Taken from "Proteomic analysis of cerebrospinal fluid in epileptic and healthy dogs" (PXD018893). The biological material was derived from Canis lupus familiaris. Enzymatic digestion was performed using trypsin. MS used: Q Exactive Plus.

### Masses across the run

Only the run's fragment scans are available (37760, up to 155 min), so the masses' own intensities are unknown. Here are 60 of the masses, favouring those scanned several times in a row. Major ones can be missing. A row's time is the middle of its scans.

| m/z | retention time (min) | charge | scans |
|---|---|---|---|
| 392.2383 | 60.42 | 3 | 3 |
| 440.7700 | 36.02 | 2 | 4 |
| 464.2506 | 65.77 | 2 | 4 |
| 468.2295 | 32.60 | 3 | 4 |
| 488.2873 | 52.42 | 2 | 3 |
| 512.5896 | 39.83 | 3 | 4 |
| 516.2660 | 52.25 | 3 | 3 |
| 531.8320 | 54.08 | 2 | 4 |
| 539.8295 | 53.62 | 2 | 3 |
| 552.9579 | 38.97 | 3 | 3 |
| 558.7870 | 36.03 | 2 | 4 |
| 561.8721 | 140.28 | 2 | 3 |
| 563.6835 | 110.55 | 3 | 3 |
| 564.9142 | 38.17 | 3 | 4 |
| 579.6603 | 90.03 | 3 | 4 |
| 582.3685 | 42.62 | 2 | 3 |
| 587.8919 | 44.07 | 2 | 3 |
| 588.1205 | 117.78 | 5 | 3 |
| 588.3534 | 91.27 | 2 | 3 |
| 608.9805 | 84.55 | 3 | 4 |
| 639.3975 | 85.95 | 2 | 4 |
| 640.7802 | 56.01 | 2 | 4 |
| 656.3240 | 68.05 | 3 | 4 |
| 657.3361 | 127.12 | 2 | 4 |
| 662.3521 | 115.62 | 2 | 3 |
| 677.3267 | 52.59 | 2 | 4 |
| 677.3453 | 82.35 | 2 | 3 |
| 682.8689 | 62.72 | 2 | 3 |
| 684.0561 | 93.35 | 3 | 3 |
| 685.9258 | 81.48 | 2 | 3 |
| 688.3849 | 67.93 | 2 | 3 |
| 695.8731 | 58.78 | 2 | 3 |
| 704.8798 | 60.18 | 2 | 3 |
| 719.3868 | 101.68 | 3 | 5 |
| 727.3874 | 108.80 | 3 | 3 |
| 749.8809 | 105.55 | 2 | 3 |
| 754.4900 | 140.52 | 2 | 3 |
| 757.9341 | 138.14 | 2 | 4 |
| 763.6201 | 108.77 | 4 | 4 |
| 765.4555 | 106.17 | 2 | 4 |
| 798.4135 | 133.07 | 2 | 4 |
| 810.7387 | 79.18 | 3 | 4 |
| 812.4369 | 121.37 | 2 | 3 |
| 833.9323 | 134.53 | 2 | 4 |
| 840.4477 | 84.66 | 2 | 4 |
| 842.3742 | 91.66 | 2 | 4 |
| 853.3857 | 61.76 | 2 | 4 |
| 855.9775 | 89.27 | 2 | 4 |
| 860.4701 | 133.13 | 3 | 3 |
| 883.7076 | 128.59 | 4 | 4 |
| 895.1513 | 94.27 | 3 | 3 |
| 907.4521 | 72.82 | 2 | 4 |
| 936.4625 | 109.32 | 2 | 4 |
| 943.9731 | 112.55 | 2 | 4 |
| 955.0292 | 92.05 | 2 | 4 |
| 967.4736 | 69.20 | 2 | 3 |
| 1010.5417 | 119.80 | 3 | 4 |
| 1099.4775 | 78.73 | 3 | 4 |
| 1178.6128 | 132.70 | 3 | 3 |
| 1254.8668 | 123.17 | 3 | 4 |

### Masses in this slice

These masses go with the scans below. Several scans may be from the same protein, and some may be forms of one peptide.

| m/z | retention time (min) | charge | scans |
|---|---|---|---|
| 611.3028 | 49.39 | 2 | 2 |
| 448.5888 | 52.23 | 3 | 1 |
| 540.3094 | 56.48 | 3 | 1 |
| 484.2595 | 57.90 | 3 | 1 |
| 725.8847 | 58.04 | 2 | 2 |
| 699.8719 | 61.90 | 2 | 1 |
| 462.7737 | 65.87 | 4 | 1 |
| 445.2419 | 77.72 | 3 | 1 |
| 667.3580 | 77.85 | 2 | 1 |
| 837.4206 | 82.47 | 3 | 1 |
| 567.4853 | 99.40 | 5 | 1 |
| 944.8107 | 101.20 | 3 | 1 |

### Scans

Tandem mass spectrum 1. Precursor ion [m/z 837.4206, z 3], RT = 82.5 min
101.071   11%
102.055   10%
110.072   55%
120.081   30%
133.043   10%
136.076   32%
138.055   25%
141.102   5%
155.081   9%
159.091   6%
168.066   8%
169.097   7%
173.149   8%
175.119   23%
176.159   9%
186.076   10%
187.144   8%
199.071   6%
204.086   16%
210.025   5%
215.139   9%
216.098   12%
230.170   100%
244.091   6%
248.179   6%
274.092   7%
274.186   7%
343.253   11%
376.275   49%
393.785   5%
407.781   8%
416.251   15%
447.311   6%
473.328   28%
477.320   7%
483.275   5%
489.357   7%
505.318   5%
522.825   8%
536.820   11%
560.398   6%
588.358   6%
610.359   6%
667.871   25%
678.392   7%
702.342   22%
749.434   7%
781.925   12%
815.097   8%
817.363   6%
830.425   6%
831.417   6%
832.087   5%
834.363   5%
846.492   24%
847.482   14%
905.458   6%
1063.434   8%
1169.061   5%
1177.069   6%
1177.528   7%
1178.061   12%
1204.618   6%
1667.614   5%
Ion assignments: intact tag at 230.170 | Imm-F at 120.081 | b7 2+ at 667.871 | y1 at 175.119 | y6 at 702.342 | b9 2+ at 781.925 | Imm-Q at 101.071 | b5 2+ at 536.820 | Imm-E at 102.055 | y9 at 1063.434 | b3 2+ at 407.781 | y7 at 817.363 | p-H2O 3+ at 831.417 | b6 2+ at 610.359
Shortlist:
1. [TMT6plex]-K[TMT6plex]VQEEFDIDMDAPETER	near certain

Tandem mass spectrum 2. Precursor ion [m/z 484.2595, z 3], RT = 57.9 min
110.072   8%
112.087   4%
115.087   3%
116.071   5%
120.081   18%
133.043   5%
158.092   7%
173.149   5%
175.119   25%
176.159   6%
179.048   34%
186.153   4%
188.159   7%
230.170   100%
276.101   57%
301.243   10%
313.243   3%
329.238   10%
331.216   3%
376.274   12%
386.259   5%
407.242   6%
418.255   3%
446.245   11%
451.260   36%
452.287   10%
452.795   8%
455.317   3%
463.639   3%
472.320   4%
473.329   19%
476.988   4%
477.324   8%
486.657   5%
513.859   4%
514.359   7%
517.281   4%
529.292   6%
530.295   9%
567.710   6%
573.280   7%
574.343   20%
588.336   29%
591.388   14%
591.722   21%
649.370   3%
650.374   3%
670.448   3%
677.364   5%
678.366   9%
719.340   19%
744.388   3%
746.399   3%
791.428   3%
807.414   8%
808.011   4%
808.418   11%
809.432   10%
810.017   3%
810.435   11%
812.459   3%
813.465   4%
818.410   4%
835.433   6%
Ion assignments: intact tag at 230.170 | y2 at 276.101 | y1 at 179.048 | b7 2+ at 588.336 | b5 at 719.340 | b2 at 446.245 | Imm-C(cam) at 133.043 | b6 at 818.410 | b3 at 517.281 | b1 at 331.216
Shortlist:
1. [TMT6plex]-TDASDVK[TMT6plex]PC[Carbamidomethyl]	near certain

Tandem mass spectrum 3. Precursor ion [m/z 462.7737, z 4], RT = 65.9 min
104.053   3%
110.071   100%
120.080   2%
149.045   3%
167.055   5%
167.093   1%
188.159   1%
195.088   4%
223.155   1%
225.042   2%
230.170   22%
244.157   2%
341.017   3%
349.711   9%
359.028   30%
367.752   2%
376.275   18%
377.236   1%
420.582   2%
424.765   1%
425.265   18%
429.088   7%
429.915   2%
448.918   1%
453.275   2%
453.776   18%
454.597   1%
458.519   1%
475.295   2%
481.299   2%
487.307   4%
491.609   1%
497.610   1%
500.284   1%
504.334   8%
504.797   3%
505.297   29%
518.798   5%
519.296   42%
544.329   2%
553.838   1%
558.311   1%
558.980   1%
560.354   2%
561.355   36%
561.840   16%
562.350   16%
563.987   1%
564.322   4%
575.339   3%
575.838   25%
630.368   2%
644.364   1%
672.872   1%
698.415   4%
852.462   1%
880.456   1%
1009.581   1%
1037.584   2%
Ion assignments: Imm-H at 110.071 | b5 2+ at 519.296 | y3 at 561.355 | b6 2+ at 575.838 | intact tag at 230.170 | b3 2+ at 425.265 | y1 at 376.275 | b4 2+ at 453.776 | y4 2+ at 349.711 | y2 at 504.334 | y2-NH3 at 487.307 | internal-HG at 195.088 | y4 at 698.415 | Imm-M at 104.053 | b7 3+ at 429.915 | y3-NH3 at 544.329 | b5 at 1037.584 | Imm-F at 120.080 | y2-NH3 2+ at 244.157 | b2 2+ at 367.752 | y7 2+ at 500.284 | internal-HG-CO at 167.093 | b9 3+ at 491.609 | b8 2+ at 672.872 | b8 3+ at 448.918 | b7 2+ at 644.364 | p-NH3 4+ at 458.519 | b1 at 377.236
Shortlist:
1. [TMT6plex]-FK[TMT6plex]DGMLHGQK[TMT6plex]	near certain

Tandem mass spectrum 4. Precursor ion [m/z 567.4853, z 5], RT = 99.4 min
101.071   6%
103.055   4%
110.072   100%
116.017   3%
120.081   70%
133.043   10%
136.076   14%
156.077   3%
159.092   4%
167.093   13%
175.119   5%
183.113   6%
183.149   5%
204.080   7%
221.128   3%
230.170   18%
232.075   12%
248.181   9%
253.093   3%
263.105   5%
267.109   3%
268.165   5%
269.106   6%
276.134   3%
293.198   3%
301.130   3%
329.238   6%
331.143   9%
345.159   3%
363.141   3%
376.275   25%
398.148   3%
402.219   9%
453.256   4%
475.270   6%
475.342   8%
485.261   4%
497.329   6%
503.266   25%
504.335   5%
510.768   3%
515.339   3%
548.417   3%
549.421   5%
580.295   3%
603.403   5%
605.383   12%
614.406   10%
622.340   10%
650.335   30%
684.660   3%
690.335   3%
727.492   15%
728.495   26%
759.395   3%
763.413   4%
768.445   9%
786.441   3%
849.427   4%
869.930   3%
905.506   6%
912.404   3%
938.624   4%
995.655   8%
Ion assignments: Imm-H at 110.072 | Imm-F at 120.081 | y1 at 376.275 | intact tag at 230.170 | Imm-Y at 136.076 | y3 at 605.383 | Imm-C(cam) at 133.043 | b2 at 402.219 | y4 at 768.445 | y5 at 905.506 | Imm-Q at 101.071 | internal-MH at 269.106 | y2 at 504.335 | y5 2+ at 453.256 | internal-HE at 267.109 | internal-MHE at 398.148 | internal-HY at 301.130
Shortlist:
1. [TMT6plex]-GDVFTC[Carbamidomethyl]SVMHEALHNHYTQK[TMT6plex] as its M+1 isotope	toss-up
2. [TMT6plex]-GDVFTC[Carbamidomethyl]SVMHEALHN[Deamidated]HYTQK[TMT6plex]	long shot

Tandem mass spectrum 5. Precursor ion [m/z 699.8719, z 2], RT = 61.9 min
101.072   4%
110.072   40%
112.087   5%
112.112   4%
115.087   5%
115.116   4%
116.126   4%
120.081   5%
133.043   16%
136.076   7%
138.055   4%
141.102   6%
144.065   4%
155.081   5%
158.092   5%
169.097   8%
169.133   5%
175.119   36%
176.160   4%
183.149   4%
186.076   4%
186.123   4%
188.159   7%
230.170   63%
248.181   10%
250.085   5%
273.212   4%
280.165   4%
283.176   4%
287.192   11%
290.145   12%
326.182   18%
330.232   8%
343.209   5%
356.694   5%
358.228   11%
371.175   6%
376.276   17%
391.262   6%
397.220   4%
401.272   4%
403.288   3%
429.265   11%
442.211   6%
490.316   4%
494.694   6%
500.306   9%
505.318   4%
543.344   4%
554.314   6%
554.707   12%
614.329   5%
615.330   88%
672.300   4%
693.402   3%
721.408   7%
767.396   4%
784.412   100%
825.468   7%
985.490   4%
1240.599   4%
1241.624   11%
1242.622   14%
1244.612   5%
Ion assignments: y7 at 784.412 | b5 at 615.330 | intact tag at 230.170 | y1 at 175.119 | y3-NH3 at 326.182 | Imm-C(cam) at 133.043 | b1 at 287.192 | b2 at 358.228 | b3 at 429.265 | b4 at 500.306 | internal-AP at 169.097 | a2 at 330.232 | b7 at 825.468 | internal-PLC[Carbamidomethyl]A at 442.211 | internal-PLC[Carbamidomethyl] at 371.175 | internal-AP-CO at 141.102 | Imm-R-NH3 at 112.087 | y3 at 343.209 | y1-NH3 at 158.092 | b8 at 985.490 | y4-NH3 at 397.220 | a3 at 401.272
Shortlist:
1. [TMT6plex]-GAAADPLC[Carbamidomethyl]APAR	near certain

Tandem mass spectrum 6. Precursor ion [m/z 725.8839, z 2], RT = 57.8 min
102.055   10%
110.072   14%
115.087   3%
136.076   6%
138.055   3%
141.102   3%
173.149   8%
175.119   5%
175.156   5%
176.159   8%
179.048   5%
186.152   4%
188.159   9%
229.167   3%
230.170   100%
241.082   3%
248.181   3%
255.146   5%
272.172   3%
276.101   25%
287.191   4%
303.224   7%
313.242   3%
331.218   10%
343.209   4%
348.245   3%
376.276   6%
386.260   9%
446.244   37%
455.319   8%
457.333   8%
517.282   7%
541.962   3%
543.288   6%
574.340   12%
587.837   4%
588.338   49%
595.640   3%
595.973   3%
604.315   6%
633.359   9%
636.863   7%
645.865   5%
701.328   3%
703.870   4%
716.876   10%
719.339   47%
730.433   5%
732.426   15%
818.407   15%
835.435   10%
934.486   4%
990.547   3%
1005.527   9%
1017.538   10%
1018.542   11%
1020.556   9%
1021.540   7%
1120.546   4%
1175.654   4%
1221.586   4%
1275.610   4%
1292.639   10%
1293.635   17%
Same neutral mass as scan 2, at another charge and at about the same time. Shared peaks include that scan's b1, b2, b3, b5, b6, b7 2+, y1 and y2.
Ion assignments: intact tag at 230.170 | b7 2+ at 588.338 | b5 at 719.339 | b2 at 446.244 | y2 at 276.101 | b6 at 818.407 | y4 at 732.426 | p-H2O 2+ at 716.876 | b1 at 331.218 | y3 at 633.359 | y7 at 1005.527 | internal-K[TMT6plex]P at 455.319 | internal-VK[TMT6plex] at 457.333 | b8 2+ at 636.863 | b3 at 517.282 | a1 at 303.224 | b4 at 604.315 | y1 at 179.048 | y6 at 934.486 | b7 at 1175.654 | y8 at 1120.546 | b5-H2O at 701.328
Shortlist:
1. [TMT6plex]-TDASDVK[TMT6plex]PC[Carbamidomethyl]	near certain

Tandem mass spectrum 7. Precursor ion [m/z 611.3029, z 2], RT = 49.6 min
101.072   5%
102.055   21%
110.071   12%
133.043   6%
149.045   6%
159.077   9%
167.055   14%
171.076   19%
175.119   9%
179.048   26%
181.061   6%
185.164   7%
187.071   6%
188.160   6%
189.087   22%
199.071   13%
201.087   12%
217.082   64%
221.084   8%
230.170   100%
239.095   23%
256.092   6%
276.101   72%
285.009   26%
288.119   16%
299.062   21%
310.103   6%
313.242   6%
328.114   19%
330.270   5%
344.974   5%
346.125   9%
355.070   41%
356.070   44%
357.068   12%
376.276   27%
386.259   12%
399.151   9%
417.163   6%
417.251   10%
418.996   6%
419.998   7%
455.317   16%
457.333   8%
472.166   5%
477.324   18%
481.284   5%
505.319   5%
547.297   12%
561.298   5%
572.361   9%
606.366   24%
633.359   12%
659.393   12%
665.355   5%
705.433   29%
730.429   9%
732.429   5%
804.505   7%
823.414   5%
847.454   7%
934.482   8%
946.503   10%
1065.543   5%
Relative to scan 6, this peptide measures about 229.16 Da lighter. Shared peaks include scan 6's y1, y2, y3, y4 and y6. Moved by the same mass: scan 6's b2 to 217.082, b3 to 288.119, b7 to 946.503.
Ion assignments: intact tag at 230.170 | y2 at 276.101 | b2 at 217.082 | y1 at 179.048 | a2 at 189.087 | b3 at 288.119 | b2-H2O at 199.071 | internal-SDVK[TMT6plex] at 659.393 | y3 at 633.359 | b7 at 946.503 | internal-DVK[TMT6plex] at 572.361 | y6 at 934.482 | y5 at 847.454 | Imm-C(cam) at 133.043 | y4 at 732.429 | b5-H2O at 472.166
Shortlist:
1. TDASDVK[TMT6plex]PC[Carbamidomethyl]	near certain

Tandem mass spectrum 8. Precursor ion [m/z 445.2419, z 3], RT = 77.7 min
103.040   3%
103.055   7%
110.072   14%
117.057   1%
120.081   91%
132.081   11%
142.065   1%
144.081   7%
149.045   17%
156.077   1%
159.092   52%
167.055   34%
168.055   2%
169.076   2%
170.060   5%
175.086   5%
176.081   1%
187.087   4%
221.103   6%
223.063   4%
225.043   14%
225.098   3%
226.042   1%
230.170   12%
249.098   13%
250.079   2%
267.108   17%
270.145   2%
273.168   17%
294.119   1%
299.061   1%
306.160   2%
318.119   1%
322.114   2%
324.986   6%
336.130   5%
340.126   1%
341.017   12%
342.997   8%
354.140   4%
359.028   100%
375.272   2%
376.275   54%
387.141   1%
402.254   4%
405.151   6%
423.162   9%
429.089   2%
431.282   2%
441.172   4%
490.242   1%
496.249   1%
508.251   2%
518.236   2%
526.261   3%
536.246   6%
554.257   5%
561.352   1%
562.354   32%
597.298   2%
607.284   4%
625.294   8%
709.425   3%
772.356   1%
Ion assignments: Imm-F at 120.081 | y1 at 376.275 | Imm-W at 159.092 | y2 at 562.354 | b2 at 267.108 | y2-NH3 2+ at 273.168 | Imm-H at 110.072 | b2-H2O at 249.098 | intact tag at 230.170 | b4-H2O at 423.162 | b6 at 625.294 | b5-H2O at 536.246 | b3-H2O at 336.130 | b5 at 554.257 | b4 at 441.172 | b3 at 354.140 | b6-H2O at 607.284 | internal-HS at 225.098 | y3 at 709.425 | a5 at 526.261 | a6 at 597.298 | b7 at 772.356
Shortlist:
1. EHSSLAFWK[TMT6plex]	near certain

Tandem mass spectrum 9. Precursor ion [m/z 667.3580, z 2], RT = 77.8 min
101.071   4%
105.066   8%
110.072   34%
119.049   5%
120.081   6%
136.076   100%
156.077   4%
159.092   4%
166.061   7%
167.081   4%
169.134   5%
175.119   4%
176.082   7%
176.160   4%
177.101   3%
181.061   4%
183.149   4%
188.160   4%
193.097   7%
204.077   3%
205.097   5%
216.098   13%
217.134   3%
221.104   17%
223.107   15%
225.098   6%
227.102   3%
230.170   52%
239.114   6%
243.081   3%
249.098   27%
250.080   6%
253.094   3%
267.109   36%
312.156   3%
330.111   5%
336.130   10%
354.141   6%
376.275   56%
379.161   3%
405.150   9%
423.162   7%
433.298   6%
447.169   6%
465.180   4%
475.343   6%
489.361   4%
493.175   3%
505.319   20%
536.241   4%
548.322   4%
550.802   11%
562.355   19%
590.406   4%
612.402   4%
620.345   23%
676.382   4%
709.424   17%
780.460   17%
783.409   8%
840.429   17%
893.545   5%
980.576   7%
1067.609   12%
The same neutral mass as scan 8, at another charge and at about the same time. Shared peaks include scan 8's b2, b3, y1, y2 and y3.
Ion assignments: y1 at 376.275 | intact tag at 230.170 | b2 at 267.109 | Imm-H at 110.072 | b2-H2O at 249.098 | y2 at 562.355 | y3 at 709.424 | y4 at 780.460 | y7 at 1067.609 | b3-H2O at 336.130 | b4-H2O at 423.162 | y6 at 980.576 | b3 at 354.141 | Imm-F at 120.081 | a2 at 239.114 | y5 at 893.545 | Imm-W at 159.092 | b5-H2O at 536.241
Shortlist:
1. EHSSLAFWK[TMT6plex]	near certain

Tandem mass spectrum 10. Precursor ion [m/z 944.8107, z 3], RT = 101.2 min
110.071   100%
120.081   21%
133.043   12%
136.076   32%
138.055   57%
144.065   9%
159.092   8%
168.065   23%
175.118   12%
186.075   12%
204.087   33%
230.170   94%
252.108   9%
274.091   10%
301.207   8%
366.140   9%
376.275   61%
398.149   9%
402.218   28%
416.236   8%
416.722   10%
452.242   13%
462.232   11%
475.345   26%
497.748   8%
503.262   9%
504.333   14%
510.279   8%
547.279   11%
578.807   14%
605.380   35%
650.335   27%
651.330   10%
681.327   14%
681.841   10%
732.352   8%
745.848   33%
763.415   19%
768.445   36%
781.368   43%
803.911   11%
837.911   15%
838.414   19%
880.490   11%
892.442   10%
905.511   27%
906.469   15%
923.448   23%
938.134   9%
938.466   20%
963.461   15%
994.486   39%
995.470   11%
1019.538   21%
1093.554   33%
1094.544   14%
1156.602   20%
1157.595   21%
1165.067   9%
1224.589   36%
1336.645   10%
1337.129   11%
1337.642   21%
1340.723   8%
Ion assignments: Imm-H at 110.071 | intact tag at 230.170 | y1 at 376.275 | y4 at 768.445 | y3 at 605.380 | Imm-Y at 136.076 | b2 at 402.218 | y5 at 905.511 | Imm-F at 120.081 | y6 at 1019.538 | y7 at 1156.602 | y2 at 504.333 | y7 2+ at 578.807 | Imm-C(cam) at 133.043 | y11 2+ at 803.911 | internal-MHE at 398.149 | y6 2+ at 510.279 | y9 at 1340.723
Shortlist:
1. [TMT6plex]-GDVFTC[Carbamidomethyl]SVMHEALHNHYTQK[TMT6plex]	very likely

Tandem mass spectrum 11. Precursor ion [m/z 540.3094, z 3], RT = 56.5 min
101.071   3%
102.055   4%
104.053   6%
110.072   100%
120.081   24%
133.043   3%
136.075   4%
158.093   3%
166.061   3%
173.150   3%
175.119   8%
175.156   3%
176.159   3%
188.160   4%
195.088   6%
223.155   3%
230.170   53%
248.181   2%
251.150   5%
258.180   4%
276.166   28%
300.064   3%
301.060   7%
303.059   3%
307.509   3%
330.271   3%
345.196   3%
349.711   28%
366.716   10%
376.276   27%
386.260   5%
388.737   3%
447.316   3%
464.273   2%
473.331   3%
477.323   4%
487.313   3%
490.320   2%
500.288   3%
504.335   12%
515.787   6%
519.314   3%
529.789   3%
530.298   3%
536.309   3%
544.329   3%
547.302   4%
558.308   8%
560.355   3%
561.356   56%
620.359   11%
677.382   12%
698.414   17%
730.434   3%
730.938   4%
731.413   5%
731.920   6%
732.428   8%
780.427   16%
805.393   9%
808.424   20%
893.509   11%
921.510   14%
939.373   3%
Compared with scan 3, this peptide measures about 229.16 Da lighter. Shared peaks include scan 3's y1, y2, y3, y4, y4 2+ and y7 2+. Moved by the same mass, divided by the ion's charge: scan 3's b5 to 808.424, b7 2+ to 529.789.
Ion assignments: Imm-H at 110.072 | y3 at 561.356 | intact tag at 230.170 | y4 2+ at 349.711 | y1 at 376.276 | Imm-F at 120.081 | b5 at 808.424 | y4 at 698.414 | a5 at 780.427 | b6 at 921.510 | b4 at 677.382 | y2 at 504.335 | b3 at 620.359 | a6 at 893.509 | Imm-M at 104.053 | internal-HG at 195.088 | internal-LH at 251.150 | b7 2+ at 529.789 | y3-NH3 at 544.329 | internal-LH-CO at 223.155 | Imm-Q at 101.071 | y2-NH3 at 487.313 | y7 2+ at 500.288
Shortlist:
1. FK[TMT6plex]DGMLHGQK[TMT6plex]	near certain

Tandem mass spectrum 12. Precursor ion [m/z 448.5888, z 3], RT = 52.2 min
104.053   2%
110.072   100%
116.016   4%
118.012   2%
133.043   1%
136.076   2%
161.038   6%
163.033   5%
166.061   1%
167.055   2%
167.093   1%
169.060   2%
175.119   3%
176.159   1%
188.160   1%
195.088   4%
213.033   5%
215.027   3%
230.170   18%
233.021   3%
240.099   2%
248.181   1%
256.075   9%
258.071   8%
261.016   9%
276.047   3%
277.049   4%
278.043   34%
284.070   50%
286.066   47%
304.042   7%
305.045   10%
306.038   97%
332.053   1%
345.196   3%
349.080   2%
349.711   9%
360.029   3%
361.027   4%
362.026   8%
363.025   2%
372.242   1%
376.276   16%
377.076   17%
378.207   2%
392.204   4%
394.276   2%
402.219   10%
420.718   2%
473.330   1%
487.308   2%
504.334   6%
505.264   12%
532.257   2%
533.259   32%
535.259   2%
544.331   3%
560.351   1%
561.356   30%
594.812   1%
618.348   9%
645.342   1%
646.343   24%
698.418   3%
Compared with scan 11, the neutral mass is about 275.16 Da lighter. The peaks in common include that scan's y1, y2, y3, y4 and y4 2+. Moved by the same mass, divided by the ion's charge: scan 11's b3 to 345.196 (b1 here), b4 to 402.219 (b2 here), b5 to 533.259 (b3 here), b6 to 646.343 (b4 here), b7 2+ to 392.204 (b5 2+ here).
Ion assignments: Imm-H at 110.072 | b3 at 533.259 | y3 at 561.356 | b4 at 646.343 | intact tag at 230.170 | y1 at 376.276 | a3 at 505.264 | b2 at 402.219 | y4 2+ at 349.711 | a4 at 618.348 | y2 at 504.334 | b5 2+ at 392.204 | b1 at 345.196 | y4 at 698.418 | y3-NH3 at 544.331 | Imm-M at 104.053 | y2-NH3 at 487.308 | b6 2+ at 420.718
Shortlist:
1. [TMT6plex]-DGMLHGQK[TMT6plex]	near certain

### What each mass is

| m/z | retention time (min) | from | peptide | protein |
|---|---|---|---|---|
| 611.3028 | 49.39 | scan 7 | TDASDVK[TMT6plex]PC[Carbamidomethyl] | APOH |
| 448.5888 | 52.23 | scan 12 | [TMT6plex]-DGMLHGQK[TMT6plex] | APOH |
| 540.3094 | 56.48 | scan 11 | FK[TMT6plex]DGMLHGQK[TMT6plex] | APOH |
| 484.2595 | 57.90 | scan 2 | [TMT6plex]-TDASDVK[TMT6plex]PC[Carbamidomethyl] | APOH |
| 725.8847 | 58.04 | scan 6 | [TMT6plex]-TDASDVK[TMT6plex]PC[Carbamidomethyl] | APOH |
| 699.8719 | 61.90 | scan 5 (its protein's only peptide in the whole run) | [TMT6plex]-GAAADPLC[Carbamidomethyl]APAR | NRXN2 (rests on one peptide) |
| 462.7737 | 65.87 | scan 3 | [TMT6plex]-FK[TMT6plex]DGMLHGQK[TMT6plex] | APOH |
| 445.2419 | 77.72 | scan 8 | EHSSLAFWK[TMT6plex] | APOH |
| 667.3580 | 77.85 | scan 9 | EHSSLAFWK[TMT6plex] | APOH |
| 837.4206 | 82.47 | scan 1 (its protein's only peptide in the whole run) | [TMT6plex]-K[TMT6plex]VQEEFDIDMDAPETER | PCP4 (rests on one peptide) |
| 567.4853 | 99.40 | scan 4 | [TMT6plex]-GDVFTC[Carbamidomethyl]SVMHEALHNHYTQK[TMT6plex] as its M+1 isotope (uncertain) | - |
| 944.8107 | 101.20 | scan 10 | [TMT6plex]-GDVFTC[Carbamidomethyl]SVMHEALHNHYTQK[TMT6plex] | - |

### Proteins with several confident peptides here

- Scans 2, 3, 6, 7, 8, 9, 11 and 12: 4 peptides of Beta-2-glycoprotein 1 (APOH, P33703). These scans cover residues 286-295 and 328-345 of its 345 residues.